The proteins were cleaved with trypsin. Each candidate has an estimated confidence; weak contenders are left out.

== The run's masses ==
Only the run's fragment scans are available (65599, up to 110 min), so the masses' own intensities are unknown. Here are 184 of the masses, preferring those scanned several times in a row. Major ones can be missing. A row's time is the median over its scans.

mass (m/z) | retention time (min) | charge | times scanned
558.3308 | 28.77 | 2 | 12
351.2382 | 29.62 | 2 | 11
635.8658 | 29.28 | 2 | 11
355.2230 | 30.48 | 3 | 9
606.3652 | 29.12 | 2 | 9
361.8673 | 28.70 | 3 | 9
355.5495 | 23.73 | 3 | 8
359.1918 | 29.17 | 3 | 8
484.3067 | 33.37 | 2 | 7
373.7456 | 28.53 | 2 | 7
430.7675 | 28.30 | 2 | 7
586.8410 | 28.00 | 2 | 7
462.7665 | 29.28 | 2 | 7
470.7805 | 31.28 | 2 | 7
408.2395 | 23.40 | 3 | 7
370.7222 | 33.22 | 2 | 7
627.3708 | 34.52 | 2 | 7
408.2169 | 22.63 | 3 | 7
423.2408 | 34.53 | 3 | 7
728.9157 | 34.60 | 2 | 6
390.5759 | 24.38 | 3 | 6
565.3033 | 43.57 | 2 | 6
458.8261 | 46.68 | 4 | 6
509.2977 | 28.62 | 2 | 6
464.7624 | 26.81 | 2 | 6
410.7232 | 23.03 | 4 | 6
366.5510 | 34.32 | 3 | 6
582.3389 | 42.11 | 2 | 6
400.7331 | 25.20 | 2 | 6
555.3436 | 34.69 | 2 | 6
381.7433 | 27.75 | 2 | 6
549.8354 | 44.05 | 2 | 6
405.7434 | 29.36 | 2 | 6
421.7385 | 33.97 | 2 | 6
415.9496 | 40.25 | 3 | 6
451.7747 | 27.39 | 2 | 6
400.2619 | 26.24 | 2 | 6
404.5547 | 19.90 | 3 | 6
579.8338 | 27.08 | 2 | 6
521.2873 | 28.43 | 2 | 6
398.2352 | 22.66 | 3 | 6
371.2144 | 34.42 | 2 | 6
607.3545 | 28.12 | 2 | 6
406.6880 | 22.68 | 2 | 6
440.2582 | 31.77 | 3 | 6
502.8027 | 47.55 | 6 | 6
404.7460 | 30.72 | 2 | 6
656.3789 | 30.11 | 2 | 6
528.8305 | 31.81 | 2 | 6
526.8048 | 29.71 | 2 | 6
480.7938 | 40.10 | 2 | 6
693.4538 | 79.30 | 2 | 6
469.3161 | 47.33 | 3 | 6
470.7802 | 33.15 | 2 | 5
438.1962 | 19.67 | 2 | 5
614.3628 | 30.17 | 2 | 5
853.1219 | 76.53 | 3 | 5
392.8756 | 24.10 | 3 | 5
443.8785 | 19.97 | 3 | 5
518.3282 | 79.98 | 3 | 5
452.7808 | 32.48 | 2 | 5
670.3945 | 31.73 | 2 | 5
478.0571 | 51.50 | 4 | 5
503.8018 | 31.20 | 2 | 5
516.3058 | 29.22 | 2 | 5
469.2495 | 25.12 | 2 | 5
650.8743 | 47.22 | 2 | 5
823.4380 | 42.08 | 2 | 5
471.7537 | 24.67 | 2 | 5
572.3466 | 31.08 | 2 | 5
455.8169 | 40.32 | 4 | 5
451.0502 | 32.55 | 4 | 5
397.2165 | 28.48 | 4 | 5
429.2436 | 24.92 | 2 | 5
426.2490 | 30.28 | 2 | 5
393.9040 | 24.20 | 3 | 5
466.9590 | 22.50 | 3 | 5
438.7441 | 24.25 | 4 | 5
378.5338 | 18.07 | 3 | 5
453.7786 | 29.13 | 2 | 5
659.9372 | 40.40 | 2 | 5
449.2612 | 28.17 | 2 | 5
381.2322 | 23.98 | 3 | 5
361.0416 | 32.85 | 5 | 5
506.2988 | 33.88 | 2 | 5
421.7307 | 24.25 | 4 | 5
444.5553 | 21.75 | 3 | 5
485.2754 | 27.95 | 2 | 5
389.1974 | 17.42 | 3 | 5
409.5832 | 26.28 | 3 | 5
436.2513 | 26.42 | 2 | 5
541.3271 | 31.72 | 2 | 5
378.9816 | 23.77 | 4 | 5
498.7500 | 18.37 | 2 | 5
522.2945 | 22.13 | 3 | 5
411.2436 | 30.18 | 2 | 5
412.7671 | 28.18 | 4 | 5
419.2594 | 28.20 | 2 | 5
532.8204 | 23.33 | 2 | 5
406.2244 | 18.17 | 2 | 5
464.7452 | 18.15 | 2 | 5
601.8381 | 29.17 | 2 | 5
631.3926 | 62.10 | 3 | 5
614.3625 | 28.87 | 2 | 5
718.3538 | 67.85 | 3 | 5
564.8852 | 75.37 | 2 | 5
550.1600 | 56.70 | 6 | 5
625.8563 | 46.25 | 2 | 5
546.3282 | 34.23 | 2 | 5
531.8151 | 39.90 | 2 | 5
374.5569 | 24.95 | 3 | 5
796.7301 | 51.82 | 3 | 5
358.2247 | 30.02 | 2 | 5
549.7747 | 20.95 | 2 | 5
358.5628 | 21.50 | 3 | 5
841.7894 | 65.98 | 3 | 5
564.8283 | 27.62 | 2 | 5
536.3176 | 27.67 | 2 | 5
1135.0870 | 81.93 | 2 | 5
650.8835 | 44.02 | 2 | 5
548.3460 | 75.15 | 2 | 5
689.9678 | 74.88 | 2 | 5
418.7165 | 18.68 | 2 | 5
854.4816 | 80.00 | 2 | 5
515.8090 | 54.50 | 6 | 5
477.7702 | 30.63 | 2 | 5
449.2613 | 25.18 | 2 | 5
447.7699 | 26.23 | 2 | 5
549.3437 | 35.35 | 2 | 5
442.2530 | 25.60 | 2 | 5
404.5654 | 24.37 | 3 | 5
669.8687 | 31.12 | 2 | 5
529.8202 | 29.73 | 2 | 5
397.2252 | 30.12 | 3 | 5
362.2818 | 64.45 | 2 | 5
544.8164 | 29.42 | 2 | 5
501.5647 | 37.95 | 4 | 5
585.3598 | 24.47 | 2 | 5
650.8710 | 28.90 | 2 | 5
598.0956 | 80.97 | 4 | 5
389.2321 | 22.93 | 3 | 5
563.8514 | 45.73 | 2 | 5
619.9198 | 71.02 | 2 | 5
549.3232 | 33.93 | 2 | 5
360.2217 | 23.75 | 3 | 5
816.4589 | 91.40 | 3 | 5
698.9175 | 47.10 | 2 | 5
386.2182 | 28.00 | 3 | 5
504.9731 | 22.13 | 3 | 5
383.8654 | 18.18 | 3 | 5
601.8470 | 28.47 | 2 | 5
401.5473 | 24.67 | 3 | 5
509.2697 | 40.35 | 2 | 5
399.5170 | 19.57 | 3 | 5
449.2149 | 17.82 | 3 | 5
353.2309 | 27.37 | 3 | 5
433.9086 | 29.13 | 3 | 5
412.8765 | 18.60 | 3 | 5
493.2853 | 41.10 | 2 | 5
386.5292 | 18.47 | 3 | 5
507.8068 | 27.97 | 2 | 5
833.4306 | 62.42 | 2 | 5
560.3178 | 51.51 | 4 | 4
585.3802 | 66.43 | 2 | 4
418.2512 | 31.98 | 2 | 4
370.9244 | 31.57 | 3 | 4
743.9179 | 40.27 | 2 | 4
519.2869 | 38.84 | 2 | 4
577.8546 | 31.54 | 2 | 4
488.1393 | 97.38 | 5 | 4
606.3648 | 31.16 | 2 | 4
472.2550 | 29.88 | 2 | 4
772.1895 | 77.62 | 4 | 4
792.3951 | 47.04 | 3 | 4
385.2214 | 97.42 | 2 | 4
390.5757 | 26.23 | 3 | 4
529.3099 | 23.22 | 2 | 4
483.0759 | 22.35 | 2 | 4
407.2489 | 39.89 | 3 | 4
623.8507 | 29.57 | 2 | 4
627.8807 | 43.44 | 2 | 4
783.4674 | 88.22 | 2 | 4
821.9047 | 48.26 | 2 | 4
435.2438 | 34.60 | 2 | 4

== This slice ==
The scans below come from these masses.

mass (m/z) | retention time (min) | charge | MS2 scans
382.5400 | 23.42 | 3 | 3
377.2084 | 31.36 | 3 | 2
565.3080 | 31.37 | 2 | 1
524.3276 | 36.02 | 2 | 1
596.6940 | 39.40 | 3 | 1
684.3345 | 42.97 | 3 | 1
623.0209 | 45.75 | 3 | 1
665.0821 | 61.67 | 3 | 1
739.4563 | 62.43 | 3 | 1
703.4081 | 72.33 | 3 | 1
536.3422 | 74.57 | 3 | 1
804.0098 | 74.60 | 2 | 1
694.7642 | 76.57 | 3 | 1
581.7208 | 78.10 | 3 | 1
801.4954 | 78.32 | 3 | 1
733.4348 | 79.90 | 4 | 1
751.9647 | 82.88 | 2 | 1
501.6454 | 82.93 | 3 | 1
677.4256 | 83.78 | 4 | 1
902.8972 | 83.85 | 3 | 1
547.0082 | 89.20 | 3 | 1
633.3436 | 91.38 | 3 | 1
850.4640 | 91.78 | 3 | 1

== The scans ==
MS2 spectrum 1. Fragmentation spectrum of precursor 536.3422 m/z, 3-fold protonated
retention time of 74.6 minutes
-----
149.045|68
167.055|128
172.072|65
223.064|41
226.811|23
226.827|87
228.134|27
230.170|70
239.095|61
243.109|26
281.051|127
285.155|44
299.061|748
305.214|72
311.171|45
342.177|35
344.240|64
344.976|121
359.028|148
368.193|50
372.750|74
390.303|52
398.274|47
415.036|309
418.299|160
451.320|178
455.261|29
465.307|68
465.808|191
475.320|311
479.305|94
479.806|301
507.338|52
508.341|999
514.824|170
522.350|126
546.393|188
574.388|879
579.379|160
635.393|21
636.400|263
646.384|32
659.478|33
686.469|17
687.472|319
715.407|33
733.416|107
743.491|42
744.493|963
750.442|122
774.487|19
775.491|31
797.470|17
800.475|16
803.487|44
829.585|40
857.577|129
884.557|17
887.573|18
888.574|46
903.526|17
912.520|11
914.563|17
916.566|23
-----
Possible peptides: {"(tmtpro)-IGVLGLNGAGK(tmtpro)": "99%"}
Annotation:
-----
149.045|68 ?
167.055|128 ?
172.072|65 int NG
223.064|41 ?
226.811|23 ?
226.827|87 ?
228.134|27 int LN
230.170|70 ?
239.095|61 ?
243.109|26 int NGA
281.051|127 ?
285.155|44 int GLN
299.061|748 ?
305.214|72 tag ion
311.171|45 ?
342.177|35 int GLNG
344.240|64 ?
344.976|121 ?
359.028|148 ?
368.193|50 ?
372.750|74 ?
390.303|52 a1
398.274|47 ?
415.036|309 ?
418.299|160 b1
451.320|178 y1
455.261|29 ?
465.307|68 ?
465.808|191 ?
475.320|311 b2
479.305|94 ?
479.806|301 ?
507.338|52 ?
508.341|999 y2
514.824|170 ?
522.350|126 ?
546.393|188 a3
574.388|879 b3
579.379|160 y3
635.393|21 ?
636.400|263 y4
646.384|32 ?
659.478|33 a4
686.469|17 ?
687.472|319 b4
715.407|33 ?
733.416|107 y5-NH3
743.491|42 ?
744.493|963 b5
750.442|122 y5
774.487|19 ?
775.491|31 ?
797.470|17 ?
800.475|16 ?
803.487|44 ?
829.585|40 a6
857.577|129 b6
884.557|17 ?
887.573|18 ?
888.574|46 ?
903.526|17 y7-NH3
912.520|11 ?
914.563|17 ?
916.566|23 ?
-----

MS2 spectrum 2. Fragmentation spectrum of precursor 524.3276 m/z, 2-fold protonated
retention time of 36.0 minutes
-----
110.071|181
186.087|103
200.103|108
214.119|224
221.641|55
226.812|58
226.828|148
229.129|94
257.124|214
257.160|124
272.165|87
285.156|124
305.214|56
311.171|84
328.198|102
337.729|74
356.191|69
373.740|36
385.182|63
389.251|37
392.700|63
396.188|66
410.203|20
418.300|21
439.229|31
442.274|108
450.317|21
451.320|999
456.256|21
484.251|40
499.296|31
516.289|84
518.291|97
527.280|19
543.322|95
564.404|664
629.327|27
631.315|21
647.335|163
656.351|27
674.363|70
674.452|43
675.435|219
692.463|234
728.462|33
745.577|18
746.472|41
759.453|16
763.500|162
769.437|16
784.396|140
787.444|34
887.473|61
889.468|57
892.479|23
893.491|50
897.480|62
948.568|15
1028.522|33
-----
Possible peptides: {"VGGAAQIK(tmtpro)": "99%"}
Annotation:
-----
110.071|181 ?
186.087|103 int GGA
200.103|108 int AQ
214.119|224 b3
221.641|55 ?
226.812|58 ?
226.828|148 ?
229.129|94 ?
257.124|214 int GGAA
257.160|124 a4
272.165|87 ?
285.156|124 b4
305.214|56 tag ion
311.171|84 ?
328.198|102 a5
337.729|74 ?
356.191|69 b5
373.740|36 y4-NH3++
385.182|63 ?
389.251|37 ?
392.700|63 ?
396.188|66 ?
410.203|20 ?
418.300|21 ?
439.229|31 ?
442.274|108 ?
450.317|21 ?
451.320|999 y1
456.256|21 a6
484.251|40 b6
499.296|31 ?
516.289|84 ?
518.291|97 ?
527.280|19 ?
543.322|95 ?
564.404|664 y2
629.327|27 ?
631.315|21 ?
647.335|163 ?
656.351|27 ?
674.363|70 ?
674.452|43 y3-H2O
675.435|219 y3-NH3
692.463|234 y3
728.462|33 ?
745.577|18 ?
746.472|41 y4-NH3
759.453|16 ?
763.500|162 y4
769.437|16 ?
784.396|140 ?
787.444|34 ?
887.473|61 ?
889.468|57 ?
892.479|23 ?
893.491|50 ?
897.480|62 ?
948.568|15 ?
1028.522|33 ?
-----

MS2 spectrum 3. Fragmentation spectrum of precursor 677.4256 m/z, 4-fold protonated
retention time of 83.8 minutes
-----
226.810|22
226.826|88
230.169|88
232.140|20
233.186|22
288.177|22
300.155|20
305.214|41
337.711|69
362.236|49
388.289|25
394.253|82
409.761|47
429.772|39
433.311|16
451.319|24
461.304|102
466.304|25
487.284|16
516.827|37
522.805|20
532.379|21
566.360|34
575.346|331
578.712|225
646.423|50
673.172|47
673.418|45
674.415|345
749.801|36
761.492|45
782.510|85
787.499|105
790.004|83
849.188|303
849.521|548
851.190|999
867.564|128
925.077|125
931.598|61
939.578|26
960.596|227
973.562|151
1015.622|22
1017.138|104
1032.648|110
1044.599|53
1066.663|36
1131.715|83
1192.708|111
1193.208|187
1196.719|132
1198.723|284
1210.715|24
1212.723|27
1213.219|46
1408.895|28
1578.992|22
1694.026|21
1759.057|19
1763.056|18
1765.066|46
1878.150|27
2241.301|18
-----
Possible peptides: {"(tmtpro)-GVNVLADAVK(tmtpro)VTLGPK(tmtpro)GR": "99%"}
Annotation:
-----
226.810|22 ?
226.826|88 ?
230.169|88 ?
232.140|20 y2
233.186|22 ?
288.177|22 ?
300.155|20 int LAD
305.214|41 tag ion
337.711|69 ?
362.236|49 b1
388.289|25 ?
394.253|82 ?
409.761|47 y5++
429.772|39 ?
433.311|16 a2
451.319|24 ?
461.304|102 b2
466.304|25 y6++
487.284|16 ?
516.827|37 y7++
522.805|20 ?
532.379|21 int VK(tmtpro)
566.360|34 y8++
575.346|331 b3
578.712|225 y11+++
646.423|50 a4
673.172|47 precursor-NH3++++
673.418|45 precursor-NH3++++ isotope
674.415|345 b4
749.801|36 ?
761.492|45 y4
782.510|85 y9++
787.499|105 b5
790.004|83 ?
849.188|303 ?
849.521|548 ?
851.190|999 ?
867.564|128 y11++
925.077|125 y12++
931.598|61 y6
939.578|26 ?
960.596|227 y13++
973.562|151 b7
1015.622|22 y7-NH3
1017.138|104 y14++
1032.648|110 y7
1044.599|53 b8
1066.663|36 y15++
1131.715|83 y8
1192.708|111 ?
1193.208|187 ?
1196.719|132 ?
1198.723|284 ?
1210.715|24 ?
1212.723|27 ?
1213.219|46 ?
1408.895|28 ?
1578.992|22 ?
1694.026|21 ?
1759.057|19 b12-NH3
1763.056|18 ?
1765.066|46 ?
1878.150|27 ?
2241.301|18 ?
-----

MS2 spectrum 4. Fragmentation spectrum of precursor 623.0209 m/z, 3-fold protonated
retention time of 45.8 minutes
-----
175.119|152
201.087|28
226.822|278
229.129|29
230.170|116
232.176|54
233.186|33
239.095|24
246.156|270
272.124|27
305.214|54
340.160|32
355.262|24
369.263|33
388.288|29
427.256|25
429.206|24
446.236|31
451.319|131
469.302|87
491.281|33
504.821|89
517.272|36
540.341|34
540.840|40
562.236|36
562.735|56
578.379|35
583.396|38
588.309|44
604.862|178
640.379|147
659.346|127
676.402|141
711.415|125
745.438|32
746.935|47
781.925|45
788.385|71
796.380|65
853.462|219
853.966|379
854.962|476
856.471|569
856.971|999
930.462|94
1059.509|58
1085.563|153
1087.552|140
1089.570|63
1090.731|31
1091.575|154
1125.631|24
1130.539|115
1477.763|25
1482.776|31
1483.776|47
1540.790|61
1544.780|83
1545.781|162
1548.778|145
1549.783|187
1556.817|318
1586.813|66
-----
Possible peptides: {"(tmtpro)-K(tmtpro)AEAAEAAAAEAR": "99%"}
Annotation:
-----
175.119|152 y1
201.087|28 ?
226.822|278 ?
229.129|29 y2-NH3
230.170|116 ?
232.176|54 ?
233.186|33 ?
239.095|24 ?
246.156|270 y2
272.124|27 int AEA
305.214|54 tag ion
340.160|32 ?
355.262|24 ?
369.263|33 b1++
388.288|29 ?
427.256|25 ?
429.206|24 y4-NH3
446.236|31 y4
451.319|131 ?
469.302|87 b3++
491.281|33 ?
504.821|89 b4++
517.272|36 y5
540.341|34 b5++
540.840|40 b5++ isotope
562.236|36 ?
562.735|56 ?
578.379|35 ?
583.396|38 ?
588.309|44 y6
604.862|178 b6++
640.379|147 b7++
659.346|127 y7
676.402|141 ?
711.415|125 b9++
745.438|32 ?
746.935|47 b10++
781.925|45 ?
788.385|71 y8
796.380|65 ?
853.462|219 ?
853.966|379 ?
854.962|476 ?
856.471|569 ?
856.971|999 ?
930.462|94 y10
1059.509|58 y11
1085.563|153 ?
1087.552|140 ?
1089.570|63 ?
1090.731|31 ?
1091.575|154 ?
1125.631|24 ?
1130.539|115 y12
1477.763|25 ?
1482.776|31 ?
1483.776|47 ?
1540.790|61 ?
1544.780|83 ?
1545.781|162 ?
1548.778|145 ?
1549.783|187 ?
1556.817|318 ?
1586.813|66 ?
-----

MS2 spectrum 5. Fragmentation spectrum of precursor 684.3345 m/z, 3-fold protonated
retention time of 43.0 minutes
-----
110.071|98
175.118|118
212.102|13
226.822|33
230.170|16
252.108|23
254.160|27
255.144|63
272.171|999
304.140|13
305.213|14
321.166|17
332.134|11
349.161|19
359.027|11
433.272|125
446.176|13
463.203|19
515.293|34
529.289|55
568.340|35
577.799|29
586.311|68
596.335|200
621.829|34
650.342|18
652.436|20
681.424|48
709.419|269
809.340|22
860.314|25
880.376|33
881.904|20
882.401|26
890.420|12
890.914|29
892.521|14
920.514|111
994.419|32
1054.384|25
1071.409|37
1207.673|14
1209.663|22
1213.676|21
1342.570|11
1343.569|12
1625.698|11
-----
Possible peptides: {"(tmtpro)-QYLPNHNAGSYDDPR": "99%"}
Annotation:
-----
110.071|98 Imm-H
175.118|118 y1
212.102|13 int PN
226.822|33 ?
230.170|16 ?
252.108|23 int NH
254.160|27 y2-H2O
255.144|63 y2-NH3
272.171|999 y2
304.140|13 ?
305.213|14 tag ion
321.166|17 ?
332.134|11 ?
349.161|19 int PNH
359.027|11 ?
433.272|125 b1
446.176|13 ?
463.203|19 int PNHN
515.293|34 ?
529.289|55 b6++
568.340|35 a2
577.799|29 b7-NH3++
586.311|68 b7++
596.335|200 b2
621.829|34 b8++
650.342|18 b9++
652.436|20 ?
681.424|48 a3
709.419|269 b3
809.340|22 y7
860.314|25 ?
880.376|33 y8
881.904|20 b13-NH3++
882.401|26 b13-NH3++ isotope
890.420|12 b13++
890.914|29 ?
892.521|14 a5
920.514|111 b5
994.419|32 y9
1054.384|25 ?
1071.409|37 ?
1207.673|14 ?
1209.663|22 ?
1213.676|21 ?
1342.570|11 y12
1343.569|12 y12 isotope
1625.698|11 ?
-----

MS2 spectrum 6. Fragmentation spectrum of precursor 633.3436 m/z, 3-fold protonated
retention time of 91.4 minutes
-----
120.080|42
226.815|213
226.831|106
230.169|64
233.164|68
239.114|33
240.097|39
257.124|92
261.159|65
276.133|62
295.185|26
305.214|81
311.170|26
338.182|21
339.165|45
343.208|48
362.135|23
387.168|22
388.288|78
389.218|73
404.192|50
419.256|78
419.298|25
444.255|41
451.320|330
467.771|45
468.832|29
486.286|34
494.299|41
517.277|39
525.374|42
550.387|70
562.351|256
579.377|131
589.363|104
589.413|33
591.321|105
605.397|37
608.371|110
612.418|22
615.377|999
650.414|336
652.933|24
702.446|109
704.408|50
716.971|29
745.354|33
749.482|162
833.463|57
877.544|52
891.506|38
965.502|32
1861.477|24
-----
Possible peptides: {"(tmtpro)-NIGLMTMELFTPAR": "90%"}
Annotation:
-----
120.080|42 Imm-F
226.815|213 ?
226.831|106 ?
230.169|64 ?
233.164|68 ?
239.114|33 ?
240.097|39 ?
257.124|92 ?
261.159|65 ?
276.133|62 ?
295.185|26 ?
305.214|81 tag ion
311.170|26 ?
338.182|21 ?
339.165|45 ?
343.208|48 y3
362.135|23 ?
387.168|22 ?
388.288|78 ?
389.218|73 ?
404.192|50 ?
419.256|78 b1
419.298|25 ?
444.255|41 y4
451.320|330 ?
467.771|45 ?
468.832|29 ?
486.286|34 ?
494.299|41 ?
517.277|39 ?
525.374|42 ?
550.387|70 ?
562.351|256 ?
579.377|131 ?
589.363|104 b3
589.413|33 ?
591.321|105 y5
605.397|37 ?
608.371|110 ?
612.418|22 ?
615.377|999 ?
650.414|336 ?
652.933|24 ?
702.446|109 b4
704.408|50 y6
716.971|29 ?
745.354|33 ?
749.482|162 ?
833.463|57 ?
877.544|52 ?
891.506|38 ?
965.502|32 ?
1861.477|24 ?
-----

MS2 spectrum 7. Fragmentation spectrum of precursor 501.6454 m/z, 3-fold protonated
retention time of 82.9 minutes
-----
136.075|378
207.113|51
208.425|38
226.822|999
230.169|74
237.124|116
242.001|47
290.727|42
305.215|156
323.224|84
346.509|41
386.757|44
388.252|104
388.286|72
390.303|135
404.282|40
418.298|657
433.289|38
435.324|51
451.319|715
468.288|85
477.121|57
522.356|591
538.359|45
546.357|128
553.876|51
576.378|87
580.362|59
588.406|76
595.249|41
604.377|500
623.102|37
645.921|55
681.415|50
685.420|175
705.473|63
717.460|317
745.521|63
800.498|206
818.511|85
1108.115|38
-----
Possible peptides: {"(tmtpro)-LWLTYAK(tmtpro)": "98%"}
Annotation:
-----
136.075|378 Imm-Y
207.113|51 ?
208.425|38 ?
226.822|999 ?
230.169|74 ?
237.124|116 ?
242.001|47 ?
290.727|42 ?
305.215|156 tag ion
323.224|84 ?
346.509|41 ?
386.757|44 ?
388.252|104 ?
388.286|72 ?
390.303|135 a1
404.282|40 ?
418.298|657 b1
433.289|38 ?
435.324|51 ?
451.319|715 y1
468.288|85 ?
477.121|57 ?
522.356|591 y2
538.359|45 ?
546.357|128 ?
553.876|51 ?
576.378|87 a2
580.362|59 ?
588.406|76 ?
595.249|41 ?
604.377|500 b2
623.102|37 ?
645.921|55 ?
681.415|50 ?
685.420|175 y3
705.473|63 ?
717.460|317 b3
745.521|63 ?
800.498|206 b4-H2O
818.511|85 b4
1108.115|38 ?
-----

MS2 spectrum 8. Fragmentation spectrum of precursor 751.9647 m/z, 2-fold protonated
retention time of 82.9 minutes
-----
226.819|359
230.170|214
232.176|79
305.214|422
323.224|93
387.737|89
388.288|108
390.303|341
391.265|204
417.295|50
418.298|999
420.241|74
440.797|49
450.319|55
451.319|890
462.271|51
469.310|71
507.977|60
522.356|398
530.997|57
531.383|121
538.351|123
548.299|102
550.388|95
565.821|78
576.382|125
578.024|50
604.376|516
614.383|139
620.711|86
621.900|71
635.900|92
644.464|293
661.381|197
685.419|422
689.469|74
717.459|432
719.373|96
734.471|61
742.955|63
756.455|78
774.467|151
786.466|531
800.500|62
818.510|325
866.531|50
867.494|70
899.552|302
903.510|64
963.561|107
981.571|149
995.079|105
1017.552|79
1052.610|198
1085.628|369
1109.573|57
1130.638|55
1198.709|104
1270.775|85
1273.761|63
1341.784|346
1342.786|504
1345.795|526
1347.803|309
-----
Same neutral mass as scan 7, in a different charge state and at about the same time. Recurring here: that scan's b1, b2, b3, b4, y1, y2 and y3.
Possible peptides: {"(tmtpro)-LWLTYAK(tmtpro)": "99%"}
Annotation:
-----
226.819|359 ?
230.170|214 ?
232.176|79 ?
305.214|422 tag ion
323.224|93 ?
387.737|89 ?
388.288|108 ?
390.303|341 a1
391.265|204 ?
417.295|50 ?
418.298|999 b1
420.241|74 ?
440.797|49 ?
450.319|55 ?
451.319|890 y1
462.271|51 ?
469.310|71 ?
507.977|60 ?
522.356|398 y2
530.997|57 ?
531.383|121 ?
538.351|123 ?
548.299|102 ?
550.388|95 ?
565.821|78 ?
576.382|125 a2
578.024|50 ?
604.376|516 b2
614.383|139 ?
620.711|86 ?
621.900|71 ?
635.900|92 ?
644.464|293 ?
661.381|197 ?
685.419|422 y3
689.469|74 a3
717.459|432 b3
719.373|96 ?
734.471|61 ?
742.955|63 precursor-H2O++
756.455|78 ?
774.467|151 ?
786.466|531 y4
800.500|62 b4-H2O
818.510|325 b4
866.531|50 ?
867.494|70 ?
899.552|302 y5
903.510|64 ?
963.561|107 b5-H2O
981.571|149 b5
995.079|105 ?
1017.552|79 ?
1052.610|198 b6
1085.628|369 y6
1109.573|57 ?
1130.638|55 ?
1198.709|104 ?
1270.775|85 ?
1273.761|63 ?
1341.784|346 ?
1342.786|504 ?
1345.795|526 ?
1347.803|309 ?
-----

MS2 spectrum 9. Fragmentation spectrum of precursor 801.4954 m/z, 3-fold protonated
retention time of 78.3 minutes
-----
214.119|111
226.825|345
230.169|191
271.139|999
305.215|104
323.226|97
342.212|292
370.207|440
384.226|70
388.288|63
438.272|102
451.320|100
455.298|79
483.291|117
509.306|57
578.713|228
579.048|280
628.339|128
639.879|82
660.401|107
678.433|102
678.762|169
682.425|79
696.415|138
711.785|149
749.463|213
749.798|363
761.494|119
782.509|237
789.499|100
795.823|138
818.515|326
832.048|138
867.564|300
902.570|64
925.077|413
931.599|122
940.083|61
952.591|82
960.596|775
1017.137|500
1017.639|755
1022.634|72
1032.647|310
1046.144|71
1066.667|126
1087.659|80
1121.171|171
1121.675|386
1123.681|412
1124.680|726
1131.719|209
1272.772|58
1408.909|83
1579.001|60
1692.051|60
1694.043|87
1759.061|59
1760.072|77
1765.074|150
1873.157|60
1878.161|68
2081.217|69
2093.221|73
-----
Relative to scan 3, this peptide measures about 304.21 Da lighter. Shared peaks include scan 3's y7, y8, y9++, y11++, y12++, y13++, y14++ and y15++. Shifted by that mass: scan 3's b3 to 271.139, b4 to 370.207, b5 to 483.291.
Possible peptides: {"GVNVLADAVK(tmtpro)VTLGPK(tmtpro)GR": "99%"}
Annotation:
-----
214.119|111 int VN
226.825|345 ?
230.169|191 ?
271.139|999 b3
305.215|104 tag ion
323.226|97 ?
342.212|292 a4
370.207|440 b4
384.226|70 ?
388.288|63 ?
438.272|102 ?
451.320|100 ?
455.298|79 a5
483.291|117 b5
509.306|57 ?
578.713|228 ?
579.048|280 ?
628.339|128 ?
639.879|82 ?
660.401|107 ?
678.433|102 ?
678.762|169 ?
682.425|79 ?
696.415|138 ?
711.785|149 ?
749.463|213 y16+++
749.798|363 y16+++ isotope
761.494|119 y4
782.509|237 y9++
789.499|100 ?
795.823|138 precursor-NH3+++
818.515|326 y5
832.048|138 y10++
867.564|300 y11++
902.570|64 ?
925.077|413 y12++
931.599|122 y6
940.083|61 ?
952.591|82 ?
960.596|775 y13++
1017.137|500 y14++
1017.639|755 y14++ isotope
1022.634|72 ?
1032.647|310 y7
1046.144|71 ?
1066.667|126 y15++
1087.659|80 ?
1121.171|171 ?
1121.675|386 ?
1123.681|412 ?
1124.680|726 ?
1131.719|209 y8
1272.772|58 ?
1408.909|83 ?
1579.001|60 ?
1692.051|60 ?
1694.043|87 ?
1759.061|59 ?
1760.072|77 ?
1765.074|150 ?
1873.157|60 ?
1878.161|68 ?
2081.217|69 ?
2093.221|73 ?
-----

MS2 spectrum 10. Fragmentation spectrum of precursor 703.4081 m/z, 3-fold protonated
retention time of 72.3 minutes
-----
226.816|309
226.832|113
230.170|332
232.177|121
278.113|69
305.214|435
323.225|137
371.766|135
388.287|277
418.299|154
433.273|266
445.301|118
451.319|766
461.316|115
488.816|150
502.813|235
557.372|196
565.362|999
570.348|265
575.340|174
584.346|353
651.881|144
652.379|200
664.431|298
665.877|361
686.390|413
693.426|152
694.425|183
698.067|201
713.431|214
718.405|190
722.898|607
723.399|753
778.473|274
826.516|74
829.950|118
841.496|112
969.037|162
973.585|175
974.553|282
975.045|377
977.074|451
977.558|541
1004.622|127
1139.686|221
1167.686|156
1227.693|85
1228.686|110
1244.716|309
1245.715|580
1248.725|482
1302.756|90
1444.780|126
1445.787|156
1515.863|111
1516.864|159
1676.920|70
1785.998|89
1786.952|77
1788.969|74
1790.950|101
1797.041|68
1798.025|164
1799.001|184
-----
Possible peptides: {"(tmtpro)-RIPVFSYYNVNK(tmtpro)": "99%"}
Annotation:
-----
226.816|309 ?
226.832|113 ?
230.170|332 ?
232.177|121 ?
278.113|69 ?
305.214|435 tag ion
323.225|137 ?
371.766|135 ?
388.287|277 ?
418.299|154 ?
433.273|266 ?
445.301|118 ?
451.319|766 y1
461.316|115 b1
488.816|150 ?
502.813|235 b6++
557.372|196 b2-NH3
565.362|999 y2
570.348|265 ?
575.340|174 b7-H2O++
584.346|353 b7++
651.881|144 ?
652.379|200 ?
664.431|298 y3
665.877|361 b8++
686.390|413 ?
693.426|152 ?
694.425|183 ?
698.067|201 ?
713.431|214 ?
718.405|190 ?
722.898|607 b9++
723.399|753 b9++ isotope
778.473|274 y4
826.516|74 ?
829.950|118 ?
841.496|112 ?
969.037|162 ?
973.585|175 ?
974.553|282 ?
975.045|377 ?
977.074|451 ?
977.558|541 ?
1004.622|127 b6
1139.686|221 a7
1167.686|156 b7
1227.693|85 ?
1228.686|110 ?
1244.716|309 ?
1245.715|580 ?
1248.725|482 ?
1302.756|90 ?
1444.780|126 b9
1445.787|156 b9 isotope
1515.863|111 ?
1516.864|159 ?
1676.920|70 ?
1785.998|89 ?
1786.952|77 ?
1788.969|74 ?
1790.950|101 ?
1797.041|68 ?
1798.025|164 ?
1799.001|184 ?
-----

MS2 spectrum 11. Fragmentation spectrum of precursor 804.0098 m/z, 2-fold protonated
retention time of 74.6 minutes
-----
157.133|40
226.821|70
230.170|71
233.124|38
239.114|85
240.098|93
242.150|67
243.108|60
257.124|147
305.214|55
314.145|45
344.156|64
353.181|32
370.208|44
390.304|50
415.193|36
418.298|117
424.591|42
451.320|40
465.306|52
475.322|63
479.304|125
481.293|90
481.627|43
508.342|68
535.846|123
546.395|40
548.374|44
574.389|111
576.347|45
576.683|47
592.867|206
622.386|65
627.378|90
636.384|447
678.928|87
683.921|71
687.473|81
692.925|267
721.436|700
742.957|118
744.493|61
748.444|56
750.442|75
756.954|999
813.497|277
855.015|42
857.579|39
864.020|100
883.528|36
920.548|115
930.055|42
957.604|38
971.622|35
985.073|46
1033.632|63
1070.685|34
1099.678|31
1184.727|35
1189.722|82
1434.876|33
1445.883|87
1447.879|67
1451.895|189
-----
Same neutral mass as scan 1, in a different charge state and at about the same time. The peaks in common include scan 1's b2, b3, b4, b5, b6, y1, y2 and y5.
Possible peptides: {"(tmtpro)-IGVLGLNGAGK(tmtpro)": "99%"}
Annotation:
-----
157.133|40 ?
226.821|70 ?
230.170|71 ?
233.124|38 ?
239.114|85 ?
240.098|93 ?
242.150|67 ?
243.108|60 ?
257.124|147 ?
305.214|55 tag ion
314.145|45 ?
344.156|64 ?
353.181|32 ?
370.208|44 ?
390.304|50 a1
415.193|36 ?
418.298|117 b1
424.591|42 ?
451.320|40 y1
465.306|52 ?
475.322|63 b2
479.304|125 ?
481.293|90 ?
481.627|43 ?
508.342|68 y2
535.846|123 ?
546.395|40 a3
548.374|44 ?
574.389|111 b3
576.347|45 ?
576.683|47 ?
592.867|206 ?
622.386|65 ?
627.378|90 ?
636.384|447 ?
678.928|87 ?
683.921|71 ?
687.473|81 b4
692.925|267 ?
721.436|700 ?
742.957|118 ?
744.493|61 b5
748.444|56 ?
750.442|75 y5
756.954|999 ?
813.497|277 ?
855.015|42 ?
857.579|39 b6
864.020|100 ?
883.528|36 ?
920.548|115 y7
930.055|42 ?
957.604|38 ?
971.622|35 b7
985.073|46 ?
1033.632|63 y8
1070.685|34 ?
1099.678|31 b9
1184.727|35 ?
1189.722|82 y10
1434.876|33 ?
1445.883|87 ?
1447.879|67 ?
1451.895|189 ?
-----

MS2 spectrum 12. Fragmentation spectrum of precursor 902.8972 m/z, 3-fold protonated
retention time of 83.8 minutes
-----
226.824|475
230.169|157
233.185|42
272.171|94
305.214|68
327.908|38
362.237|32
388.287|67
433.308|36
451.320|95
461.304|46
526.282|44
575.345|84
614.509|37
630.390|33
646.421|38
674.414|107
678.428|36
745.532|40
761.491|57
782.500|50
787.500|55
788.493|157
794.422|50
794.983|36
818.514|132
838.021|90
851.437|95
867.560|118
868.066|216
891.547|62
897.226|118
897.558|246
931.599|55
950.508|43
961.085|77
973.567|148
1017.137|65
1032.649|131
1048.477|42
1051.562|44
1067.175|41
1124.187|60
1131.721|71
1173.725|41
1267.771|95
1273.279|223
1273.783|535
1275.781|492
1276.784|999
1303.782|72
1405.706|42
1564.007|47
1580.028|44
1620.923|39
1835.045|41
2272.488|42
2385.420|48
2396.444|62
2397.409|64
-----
The same neutral mass as scan 3, in a different charge state and at about the same time. Recurring here: that scan's b7, y4, y6, y7, y8, y9++, y11++ and y14++.
Possible peptides: {"(tmtpro)-GVNVLADAVK(tmtpro)VTLGPK(tmtpro)GR": "99%"}
Annotation:
-----
226.824|475 ?
230.169|157 ?
233.185|42 ?
272.171|94 ?
305.214|68 tag ion
327.908|38 ?
362.237|32 b1
388.287|67 ?
433.308|36 a2
451.320|95 ?
461.304|46 b2
526.282|44 ?
575.345|84 b3
614.509|37 ?
630.390|33 ?
646.421|38 a4
674.414|107 b4
678.428|36 ?
745.532|40 ?
761.491|57 y4
782.500|50 y9++
787.500|55 b5
788.493|157 b10++
794.422|50 ?
794.983|36 ?
818.514|132 y5
838.021|90 b11++
851.437|95 ?
867.560|118 y11++
868.066|216 y11++ isotope
891.547|62 ?
897.226|118 precursor-NH3+++
897.558|246 precursor-NH3+++ isotope
931.599|55 y6
950.508|43 ?
961.085|77 ?
973.567|148 b7
1017.137|65 y14++
1032.649|131 y7
1048.477|42 ?
1051.562|44 ?
1067.175|41 ?
1124.187|60 ?
1131.721|71 y8
1173.725|41 ?
1267.771|95 ?
1273.279|223 ?
1273.783|535 ?
1275.781|492 ?
1276.784|999 ?
1303.782|72 ?
1405.706|42 ?
1564.007|47 y9
1580.028|44 ?
1620.923|39 ?
1835.045|41 ?
2272.488|42 ?
2385.420|48 ?
2396.444|62 ?
2397.409|64 ?
-----

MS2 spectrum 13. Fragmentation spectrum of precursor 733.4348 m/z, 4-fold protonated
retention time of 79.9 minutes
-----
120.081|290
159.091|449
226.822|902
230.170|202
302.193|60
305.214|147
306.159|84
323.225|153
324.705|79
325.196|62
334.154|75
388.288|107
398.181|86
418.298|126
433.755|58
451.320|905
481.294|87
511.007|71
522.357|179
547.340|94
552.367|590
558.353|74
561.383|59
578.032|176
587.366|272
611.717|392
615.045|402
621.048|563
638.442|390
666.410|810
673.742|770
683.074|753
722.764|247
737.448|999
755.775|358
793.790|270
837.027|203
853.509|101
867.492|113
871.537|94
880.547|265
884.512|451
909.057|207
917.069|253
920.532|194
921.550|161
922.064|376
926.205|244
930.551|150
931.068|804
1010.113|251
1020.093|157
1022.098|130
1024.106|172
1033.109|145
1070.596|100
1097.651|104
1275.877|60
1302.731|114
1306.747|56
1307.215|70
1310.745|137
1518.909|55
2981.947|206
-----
Possible peptides: {"(tmtpro)-RLGIVK(tmtpro)PWNSTWFANTK(tmtpro)": "98%"}
Annotation:
-----
120.081|290 Imm-F
159.091|449 Imm-W
226.822|902 ?
230.170|202 ?
302.193|60 ?
305.214|147 tag ion
306.159|84 int WF-CO
323.225|153 ?
324.705|79 y3-H2O++
325.196|62 y3-NH3++
334.154|75 int WF
388.288|107 ?
398.181|86 int PWN
418.298|126 ?
433.755|58 y5-H2O++
451.320|905 y1
481.294|87 ?
511.007|71 ?
522.357|179 ?
547.340|94 ?
552.367|590 y2
558.353|74 b9+++
561.383|59 ?
578.032|176 ?
587.366|272 b10+++
611.717|392 ?
615.045|402 ?
621.048|563 b11+++
638.442|390 b6++
666.410|810 y3
673.742|770 ?
683.074|753 b12+++
722.764|247 ?
737.448|999 y4
755.775|358 b14+++
793.790|270 b15+++
837.027|203 b9++
853.509|101 ?
867.492|113 y5-NH3
871.537|94 b10-H2O++
880.547|265 b10++
884.512|451 y5
909.057|207 ?
917.069|253 ?
920.532|194 ?
921.550|161 ?
922.064|376 b11-H2O++
926.205|244 ?
930.551|150 ?
931.068|804 b11++
1010.113|251 ?
1020.093|157 ?
1022.098|130 ?
1024.106|172 b12++
1033.109|145 ?
1070.596|100 y6
1097.651|104 b13++
1275.877|60 b6
1302.731|114 ?
1306.747|56 ?
1307.215|70 ?
1310.745|137 ?
1518.909|55 ?
2981.947|206 ?
-----

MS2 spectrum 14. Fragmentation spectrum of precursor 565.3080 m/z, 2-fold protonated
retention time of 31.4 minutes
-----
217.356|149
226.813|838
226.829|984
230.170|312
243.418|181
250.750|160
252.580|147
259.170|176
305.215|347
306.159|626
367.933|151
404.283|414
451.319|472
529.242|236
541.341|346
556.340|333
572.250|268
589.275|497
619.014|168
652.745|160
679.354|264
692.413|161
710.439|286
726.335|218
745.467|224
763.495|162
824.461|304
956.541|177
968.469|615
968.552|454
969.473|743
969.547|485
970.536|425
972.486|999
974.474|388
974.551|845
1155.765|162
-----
Possible peptides: {"(tmtpro)-VHPGEMR": "85%"}
Annotation:
-----
217.356|149 ?
226.813|838 ?
226.829|984 ?
230.170|312 ?
243.418|181 ?
250.750|160 ?
252.580|147 ?
259.170|176 ?
305.215|347 tag ion
306.159|626 y2
367.933|151 ?
404.283|414 b1
451.319|472 ?
529.242|236 ?
541.341|346 b2
556.340|333 ?
572.250|268 y5-NH3
589.275|497 y5
619.014|168 ?
652.745|160 ?
679.354|264 ?
692.413|161 ?
710.439|286 ?
726.335|218 y6
745.467|224 ?
763.495|162 ?
824.461|304 b5
956.541|177 ?
968.469|615 ?
968.552|454 ?
969.473|743 ?
969.547|485 ?
970.536|425 ?
972.486|999 ?
974.474|388 ?
974.551|845 ?
1155.765|162 ?
-----

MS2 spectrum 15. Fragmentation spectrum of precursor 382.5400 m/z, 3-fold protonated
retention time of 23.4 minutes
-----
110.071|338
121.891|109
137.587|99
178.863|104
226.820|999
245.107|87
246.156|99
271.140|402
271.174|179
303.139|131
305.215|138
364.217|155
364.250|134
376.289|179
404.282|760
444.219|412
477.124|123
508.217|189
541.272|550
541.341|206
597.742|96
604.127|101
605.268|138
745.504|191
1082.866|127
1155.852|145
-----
Compared with scan 14, the neutral mass is about 16.00 Da heavier. Recurring here: scan 14's b1 and b2. Shifted by that mass: scan 14's y5 to 605.268.
Possible peptides: {"(tmtpro)-VHPGEM(ox)R": "90%"}
Annotation:
-----
110.071|338 Imm-H
121.891|109 ?
137.587|99 ?
178.863|104 ?
226.820|999 ?
245.107|87 ?
246.156|99 ?
271.140|402 y5-CH4SO++
271.174|179 b2++
303.139|131 y5++
305.215|138 tag ion
364.217|155 ?
364.250|134 ?
376.289|179 a1
404.282|760 b1
444.219|412 y4-CH4SO
477.124|123 ?
508.217|189 y4
541.272|550 y5-CH4SO
541.341|206 b2
597.742|96 ?
604.127|101 ?
605.268|138 y5
745.504|191 ?
1082.866|127 ?
1155.852|145 ?
-----

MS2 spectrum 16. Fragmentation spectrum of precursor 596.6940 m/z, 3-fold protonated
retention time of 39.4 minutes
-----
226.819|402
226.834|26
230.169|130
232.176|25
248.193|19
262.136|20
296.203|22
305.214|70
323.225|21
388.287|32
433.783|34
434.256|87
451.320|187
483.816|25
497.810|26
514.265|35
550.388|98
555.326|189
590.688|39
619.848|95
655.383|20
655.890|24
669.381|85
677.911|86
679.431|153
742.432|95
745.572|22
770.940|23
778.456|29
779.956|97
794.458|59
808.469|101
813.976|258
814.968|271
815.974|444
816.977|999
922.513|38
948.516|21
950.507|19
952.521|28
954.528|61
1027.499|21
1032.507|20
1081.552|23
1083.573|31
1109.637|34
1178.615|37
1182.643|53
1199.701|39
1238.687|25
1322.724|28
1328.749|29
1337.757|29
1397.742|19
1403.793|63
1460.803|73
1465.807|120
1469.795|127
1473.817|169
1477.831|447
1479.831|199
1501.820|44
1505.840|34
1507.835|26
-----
Possible peptides: {"(tmtpro)-EK(tmtpro)QDEVK(tmtpro)": "99%"}
Annotation:
-----
226.819|402 ?
226.834|26 ?
230.169|130 ?
232.176|25 ?
248.193|19 ?
262.136|20 ?
296.203|22 ?
305.214|70 tag ion
323.225|21 ?
388.287|32 ?
433.783|34 b2++
434.256|87 b1
451.320|187 y1
483.816|25 ?
497.810|26 b3++
514.265|35 ?
550.388|98 y2
555.326|189 b4++
590.688|39 precursor-H2O+++
619.848|95 b5++
655.383|20 ?
655.890|24 ?
669.381|85 b6++
677.911|86 y6++
679.431|153 y3
742.432|95 ?
745.572|22 ?
770.940|23 ?
778.456|29 ?
779.956|97 ?
794.458|59 y4
808.469|101 ?
813.976|258 ?
814.968|271 ?
815.974|444 ?
816.977|999 ?
922.513|38 y5
948.516|21 ?
950.507|19 ?
952.521|28 ?
954.528|61 ?
1027.499|21 ?
1032.507|20 ?
1081.552|23 ?
1083.573|31 ?
1109.637|34 b4
1178.615|37 ?
1182.643|53 ?
1199.701|39 ?
1238.687|25 b5
1322.724|28 ?
1328.749|29 ?
1337.757|29 b6
1397.742|19 ?
1403.793|63 ?
1460.803|73 ?
1465.807|120 ?
1469.795|127 ?
1473.817|169 ?
1477.831|447 ?
1479.831|199 ?
1501.820|44 ?
1505.840|34 ?
1507.835|26 ?
-----

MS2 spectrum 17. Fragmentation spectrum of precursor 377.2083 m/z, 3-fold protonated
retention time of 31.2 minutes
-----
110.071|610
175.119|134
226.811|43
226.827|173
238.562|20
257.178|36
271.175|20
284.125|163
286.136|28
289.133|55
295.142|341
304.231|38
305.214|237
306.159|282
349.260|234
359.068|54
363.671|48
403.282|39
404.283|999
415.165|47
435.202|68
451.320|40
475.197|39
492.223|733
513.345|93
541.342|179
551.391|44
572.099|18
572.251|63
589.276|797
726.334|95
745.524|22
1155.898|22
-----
The same neutral mass as scan 14, in a different charge state and at about the same time. Shared peaks include that scan's b1, b2, y2, y5 and y6.
Possible peptides: {"(tmtpro)-VHPGEMR": "99%"}
Annotation:
-----
110.071|610 Imm-H
175.119|134 y1
226.811|43 ?
226.827|173 ?
238.562|20 ?
257.178|36 ?
271.175|20 b2++
284.125|163 int PGE
286.136|28 y5-H2O++
289.133|55 y2-NH3
295.142|341 y5++
304.231|38 ?
305.214|237 tag ion
306.159|282 y2
349.260|234 ?
359.068|54 ?
363.671|48 y6++
403.282|39 ?
404.283|999 b1
415.165|47 int PGEM
435.202|68 y3
451.320|40 ?
475.197|39 y4-NH3
492.223|733 y4
513.345|93 a2
541.342|179 b2
551.391|44 ?
572.099|18 ?
572.251|63 y5-NH3
589.276|797 y5
726.334|95 y6
745.524|22 ?
1155.898|22 ?
-----

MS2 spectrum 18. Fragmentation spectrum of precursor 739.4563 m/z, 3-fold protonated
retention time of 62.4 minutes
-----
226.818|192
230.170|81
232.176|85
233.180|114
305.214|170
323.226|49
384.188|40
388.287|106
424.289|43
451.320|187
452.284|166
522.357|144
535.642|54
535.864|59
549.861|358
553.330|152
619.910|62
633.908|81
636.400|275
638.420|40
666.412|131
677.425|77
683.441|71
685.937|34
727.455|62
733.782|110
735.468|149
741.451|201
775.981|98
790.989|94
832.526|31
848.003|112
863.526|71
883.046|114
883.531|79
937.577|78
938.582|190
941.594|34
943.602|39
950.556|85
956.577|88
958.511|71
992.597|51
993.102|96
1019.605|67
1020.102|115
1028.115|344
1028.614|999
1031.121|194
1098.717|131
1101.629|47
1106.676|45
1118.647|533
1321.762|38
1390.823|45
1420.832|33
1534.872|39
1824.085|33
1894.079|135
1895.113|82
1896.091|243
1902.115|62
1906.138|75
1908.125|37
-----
Possible peptides: {"(tmtpro)-FTIK(tmtpro)PASQVNAK(tmtpro)": "99%"}
Annotation:
-----
226.818|192 ?
230.170|81 ?
232.176|85 ?
233.180|114 ?
305.214|170 tag ion
323.226|49 ?
384.188|40 int PASQ
388.287|106 ?
424.289|43 a1
451.320|187 y1
452.284|166 b1
522.357|144 y2
535.642|54 ?
535.864|59 ?
549.861|358 b4++
553.330|152 b2
619.910|62 ?
633.908|81 b6++
636.400|275 y3
638.420|40 a3
666.412|131 b3
677.425|77 b7++
683.441|71 ?
685.937|34 ?
727.455|62 ?
733.782|110 precursor-NH3+++
735.468|149 y4
741.451|201 b8++
775.981|98 y9++
790.989|94 b9++
832.526|31 y10++
848.003|112 b10++
863.526|71 y5
883.046|114 y11++
883.531|79 b11++
937.577|78 ?
938.582|190 ?
941.594|34 ?
943.602|39 ?
950.556|85 y6
956.577|88 ?
958.511|71 ?
992.597|51 ?
993.102|96 ?
1019.605|67 ?
1020.102|115 ?
1028.115|344 ?
1028.614|999 ?
1031.121|194 ?
1098.717|131 b4
1101.629|47 y8-NH3
1106.676|45 ?
1118.647|533 y8
1321.762|38 ?
1390.823|45 ?
1420.832|33 ?
1534.872|39 ?
1824.085|33 ?
1894.079|135 ?
1895.113|82 ?
1896.091|243 ?
1902.115|62 ?
1906.138|75 ?
1908.125|37 ?
-----

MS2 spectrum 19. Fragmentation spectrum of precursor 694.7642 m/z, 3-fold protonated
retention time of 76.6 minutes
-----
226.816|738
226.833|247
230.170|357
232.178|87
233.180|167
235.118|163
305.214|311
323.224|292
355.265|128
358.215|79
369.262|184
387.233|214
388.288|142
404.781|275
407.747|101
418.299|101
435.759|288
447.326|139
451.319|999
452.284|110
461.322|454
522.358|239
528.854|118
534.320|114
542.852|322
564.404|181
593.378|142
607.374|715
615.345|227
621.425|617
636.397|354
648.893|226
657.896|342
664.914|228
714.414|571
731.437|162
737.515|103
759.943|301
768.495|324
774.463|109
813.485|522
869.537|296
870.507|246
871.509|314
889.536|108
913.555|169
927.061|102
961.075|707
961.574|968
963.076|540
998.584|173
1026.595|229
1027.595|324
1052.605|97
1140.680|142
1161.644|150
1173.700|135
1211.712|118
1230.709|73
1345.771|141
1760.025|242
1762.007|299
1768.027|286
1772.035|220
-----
Possible peptides: {"(tmtpro)-K(tmtpro)ALYETFGLK(tmtpro)": "99%"}
Annotation:
-----
226.816|738 ?
226.833|247 ?
230.170|357 ?
232.178|87 ?
233.180|167 ?
235.118|163 ?
305.214|311 tag ion
323.224|292 ?
355.265|128 ?
358.215|79 ?
369.262|184 b1++
387.233|214 ?
388.288|142 ?
404.781|275 b2++
407.747|101 ?
418.299|101 ?
435.759|288 ?
447.326|139 ?
451.319|999 y1
452.284|110 ?
461.322|454 b3++
522.358|239 ?
528.854|118 ?
534.320|114 ?
542.852|322 b4++
564.404|181 y2
593.378|142 ?
607.374|715 b5++
615.345|227 ?
621.425|617 y3
636.397|354 ?
648.893|226 b6-H2O++
657.896|342 b6++
664.914|228 ?
714.414|571 ?
731.437|162 b7++
737.515|103 b1
759.943|301 b8++
768.495|324 y4
774.463|109 ?
813.485|522 ?
869.537|296 y5
870.507|246 ?
871.509|314 ?
889.536|108 ?
913.555|169 ?
927.061|102 ?
961.075|707 ?
961.574|968 ?
963.076|540 ?
998.584|173 y6
1026.595|229 ?
1027.595|324 ?
1052.605|97 ?
1140.680|142 ?
1161.644|150 y7
1173.700|135 ?
1211.712|118 ?
1230.709|73 ?
1345.771|141 y9
1760.025|242 ?
1762.007|299 ?
1768.027|286 ?
1772.035|220 ?
-----
Probably co-isolated: (tmtpro)-FYVVVNIAPHNAK(tmtpro), 3+, precursor 694.08. Ions: 522.358 = y2, 615.345 = b2, 636.397 = y3, 714.414 = b3, 813.485 = b4, 870.507 = y5, 1026.595 = b6

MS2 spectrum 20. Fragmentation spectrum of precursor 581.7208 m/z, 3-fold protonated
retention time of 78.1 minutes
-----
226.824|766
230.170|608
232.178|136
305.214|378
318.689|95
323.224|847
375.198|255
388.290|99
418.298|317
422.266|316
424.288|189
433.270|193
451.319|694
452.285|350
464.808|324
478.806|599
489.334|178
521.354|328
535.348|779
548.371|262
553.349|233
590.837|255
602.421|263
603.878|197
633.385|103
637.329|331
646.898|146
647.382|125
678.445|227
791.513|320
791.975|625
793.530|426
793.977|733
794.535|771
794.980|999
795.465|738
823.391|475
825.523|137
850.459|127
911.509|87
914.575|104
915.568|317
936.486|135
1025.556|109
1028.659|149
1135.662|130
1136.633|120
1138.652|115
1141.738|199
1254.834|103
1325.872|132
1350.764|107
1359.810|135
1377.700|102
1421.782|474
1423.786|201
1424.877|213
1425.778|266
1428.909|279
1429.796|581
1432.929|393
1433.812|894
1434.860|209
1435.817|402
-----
Possible peptides: {"(tmtpro)-LAILLGPGRPK(tmtpro)": "90%"}
Annotation:
-----
226.824|766 ?
230.170|608 ?
232.178|136 ?
305.214|378 tag ion
318.689|95 ?
323.224|847 ?
375.198|255 ?
388.290|99 ?
418.298|317 b1
422.266|316 ?
424.288|189 ?
433.270|193 ?
451.319|694 y1
452.285|350 ?
464.808|324 ?
478.806|599 ?
489.334|178 b2
521.354|328 ?
535.348|779 ?
548.371|262 y2
553.349|233 ?
590.837|255 ?
602.421|263 b3
603.878|197 ?
633.385|103 ?
637.329|331 ?
646.898|146 ?
647.382|125 ?
678.445|227 ?
791.513|320 ?
791.975|625 ?
793.530|426 ?
793.977|733 ?
794.535|771 ?
794.980|999 ?
795.465|738 ?
823.391|475 ?
825.523|137 ?
850.459|127 ?
911.509|87 ?
914.575|104 ?
915.568|317 y6
936.486|135 ?
1025.556|109 ?
1028.659|149 y7
1135.662|130 ?
1136.633|120 ?
1138.652|115 ?
1141.738|199 y8
1254.834|103 y9
1325.872|132 y10
1350.764|107 ?
1359.810|135 ?
1377.700|102 ?
1421.782|474 ?
1423.786|201 ?
1424.877|213 ?
1425.778|266 ?
1428.909|279 ?
1429.796|581 ?
1432.929|393 ?
1433.812|894 ?
1434.860|209 ?
1435.817|402 ?
-----

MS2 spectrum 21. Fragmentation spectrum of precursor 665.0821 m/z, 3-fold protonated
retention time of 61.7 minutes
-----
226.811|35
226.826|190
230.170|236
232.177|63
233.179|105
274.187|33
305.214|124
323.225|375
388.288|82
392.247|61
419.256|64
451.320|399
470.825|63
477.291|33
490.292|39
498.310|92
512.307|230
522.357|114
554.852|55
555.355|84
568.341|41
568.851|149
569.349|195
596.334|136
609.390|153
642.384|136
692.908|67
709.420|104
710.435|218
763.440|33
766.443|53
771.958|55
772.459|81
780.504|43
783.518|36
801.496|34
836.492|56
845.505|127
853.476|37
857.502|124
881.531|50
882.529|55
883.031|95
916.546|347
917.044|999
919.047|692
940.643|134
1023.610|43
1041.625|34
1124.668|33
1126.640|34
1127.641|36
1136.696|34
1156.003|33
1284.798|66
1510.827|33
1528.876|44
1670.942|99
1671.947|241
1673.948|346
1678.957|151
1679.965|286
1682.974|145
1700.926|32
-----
Possible peptides: {"(tmtpro)-SGFLGSTVGK(tmtpro)K(tmtpro)": "90%"}
Annotation:
-----
226.811|35 ?
226.826|190 ?
230.170|236 ?
232.177|63 ?
233.179|105 ?
274.187|33 ?
305.214|124 tag ion
323.225|375 ?
388.288|82 ?
392.247|61 b1
419.256|64 ?
451.320|399 y1
470.825|63 y3++
477.291|33 ?
490.292|39 ?
498.310|92 ?
512.307|230 ?
522.357|114 ?
554.852|55 ?
555.355|84 ?
568.341|41 a3
568.851|149 ?
569.349|195 ?
596.334|136 b3
609.390|153 ?
642.384|136 ?
692.908|67 ?
709.420|104 b4
710.435|218 ?
763.440|33 b10-NH3++
766.443|53 b5
771.958|55 b10++
772.459|81 b10++ isotope
780.504|43 ?
783.518|36 ?
801.496|34 y10++
836.492|56 ?
845.505|127 ?
853.476|37 b6
857.502|124 ?
881.531|50 ?
882.529|55 ?
883.031|95 ?
916.546|347 ?
917.044|999 ?
919.047|692 ?
940.643|134 y3
1023.610|43 ?
1041.625|34 ?
1124.668|33 ?
1126.640|34 ?
1127.641|36 ?
1136.696|34 ?
1156.003|33 ?
1284.798|66 ?
1510.827|33 ?
1528.876|44 ?
1670.942|99 ?
1671.947|241 ?
1673.948|346 ?
1678.957|151 ?
1679.965|286 ?
1682.974|145 ?
1700.926|32 ?
-----

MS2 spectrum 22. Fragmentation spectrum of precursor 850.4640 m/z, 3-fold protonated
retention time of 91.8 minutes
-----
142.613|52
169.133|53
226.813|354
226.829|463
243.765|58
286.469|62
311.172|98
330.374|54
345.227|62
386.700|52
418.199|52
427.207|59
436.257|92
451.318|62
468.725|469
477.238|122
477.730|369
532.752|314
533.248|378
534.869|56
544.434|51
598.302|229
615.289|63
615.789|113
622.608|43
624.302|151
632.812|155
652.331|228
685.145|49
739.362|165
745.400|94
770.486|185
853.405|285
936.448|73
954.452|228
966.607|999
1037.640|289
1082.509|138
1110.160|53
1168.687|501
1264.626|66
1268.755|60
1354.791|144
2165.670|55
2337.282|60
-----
Possible peptides: {"(tmtpro)-MTDSNTQLSVMAPVGAALLGLR": "99%"}
Annotation:
-----
142.613|52 ?
169.133|53 ?
226.813|354 ?
226.829|463 ?
243.765|58 ?
286.469|62 ?
311.172|98 ?
330.374|54 ?
345.227|62 y3
386.700|52 ?
418.199|52 ?
427.207|59 ?
436.257|92 b1
451.318|62 ?
468.725|469 ?
477.238|122 ?
477.730|369 ?
532.752|314 ?
533.248|378 ?
534.869|56 ?
544.434|51 ?
598.302|229 ?
615.289|63 ?
615.789|113 ?
622.608|43 ?
624.302|151 ?
632.812|155 ?
652.331|228 b3
685.145|49 ?
739.362|165 b4
745.400|94 ?
770.486|185 y8
853.405|285 b5
936.448|73 b6-H2O
954.452|228 b6
966.607|999 y10
1037.640|289 y11
1082.509|138 b7
1110.160|53 ?
1168.687|501 y12
1264.626|66 b9-H2O
1268.755|60 ?
1354.791|144 y14
2165.670|55 ?
2337.282|60 ?
-----

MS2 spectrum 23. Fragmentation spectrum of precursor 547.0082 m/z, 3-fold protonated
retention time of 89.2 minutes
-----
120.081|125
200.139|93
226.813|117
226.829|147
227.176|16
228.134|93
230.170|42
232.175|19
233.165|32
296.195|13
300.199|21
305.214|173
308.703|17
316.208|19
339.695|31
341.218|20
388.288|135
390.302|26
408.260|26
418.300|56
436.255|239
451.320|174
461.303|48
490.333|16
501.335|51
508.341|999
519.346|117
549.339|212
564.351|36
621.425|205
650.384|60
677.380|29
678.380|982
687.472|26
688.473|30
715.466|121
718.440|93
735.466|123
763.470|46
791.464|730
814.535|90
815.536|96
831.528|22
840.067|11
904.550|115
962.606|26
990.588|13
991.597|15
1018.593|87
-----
Possible peptides: {"(tmtpro)-MLELLNIGK(tmtpro)": "99%"}
Annotation:
-----
120.081|125 ?
200.139|93 int LN-CO
226.813|117 ?
226.829|147 ?
227.176|16 int LL
228.134|93 int LN
230.170|42 ?
232.175|19 ?
233.165|32 ?
296.195|13 ?
300.199|21 ?
305.214|173 tag ion
308.703|17 ?
316.208|19 ?
339.695|31 ?
341.218|20 int LLN
388.288|135 ?
390.302|26 ?
408.260|26 a1
418.300|56 ?
436.255|239 b1
451.320|174 y1
461.303|48 ?
490.333|16 y2-H2O
501.335|51 ?
508.341|999 y2
519.346|117 ?
549.339|212 b2
564.351|36 ?
621.425|205 y3
650.384|60 a3
677.380|29 ?
678.380|982 b3
687.472|26 ?
688.473|30 ?
715.466|121 ?
718.440|93 y4-NH3
735.466|123 y4
763.470|46 a4
791.464|730 b4
814.535|90 ?
815.536|96 ?
831.528|22 y5-NH3
840.067|11 ?
904.550|115 b5
962.606|26 ?
990.588|13 ?
991.597|15 ?
1018.593|87 b6
-----

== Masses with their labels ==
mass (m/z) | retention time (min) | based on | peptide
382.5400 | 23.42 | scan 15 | (tmtpro)-VHPGEM(ox)R
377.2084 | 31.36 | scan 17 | (tmtpro)-VHPGEMR
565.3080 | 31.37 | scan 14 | (tmtpro)-VHPGEMR
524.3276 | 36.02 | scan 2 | VGGAAQIK(tmtpro)
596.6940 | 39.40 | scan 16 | (tmtpro)-EK(tmtpro)QDEVK(tmtpro)
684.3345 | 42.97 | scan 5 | (tmtpro)-QYLPNHNAGSYDDPR
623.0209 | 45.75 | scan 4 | (tmtpro)-K(tmtpro)AEAAEAAAAEAR
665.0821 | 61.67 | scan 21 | (tmtpro)-SGFLGSTVGK(tmtpro)K(tmtpro)
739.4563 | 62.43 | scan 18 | (tmtpro)-FTIK(tmtpro)PASQVNAK(tmtpro)
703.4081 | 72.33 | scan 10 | (tmtpro)-RIPVFSYYNVNK(tmtpro)
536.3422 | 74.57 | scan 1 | (tmtpro)-IGVLGLNGAGK(tmtpro)
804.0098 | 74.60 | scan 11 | (tmtpro)-IGVLGLNGAGK(tmtpro)
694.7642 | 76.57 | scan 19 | (tmtpro)-K(tmtpro)ALYETFGLK(tmtpro)
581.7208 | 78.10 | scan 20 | (tmtpro)-LAILLGPGRPK(tmtpro)
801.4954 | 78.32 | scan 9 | GVNVLADAVK(tmtpro)VTLGPK(tmtpro)GR
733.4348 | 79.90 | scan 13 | (tmtpro)-RLGIVK(tmtpro)PWNSTWFANTK(tmtpro)
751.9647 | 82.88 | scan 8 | (tmtpro)-LWLTYAK(tmtpro)
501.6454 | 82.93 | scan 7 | (tmtpro)-LWLTYAK(tmtpro)
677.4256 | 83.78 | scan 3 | (tmtpro)-GVNVLADAVK(tmtpro)VTLGPK(tmtpro)GR
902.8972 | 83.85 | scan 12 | (tmtpro)-GVNVLADAVK(tmtpro)VTLGPK(tmtpro)GR
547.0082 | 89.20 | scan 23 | (tmtpro)-MLELLNIGK(tmtpro)
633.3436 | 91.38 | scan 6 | (tmtpro)-NIGLMTMELFTPAR
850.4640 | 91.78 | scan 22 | (tmtpro)-MTDSNTQLSVMAPVGAALLGLR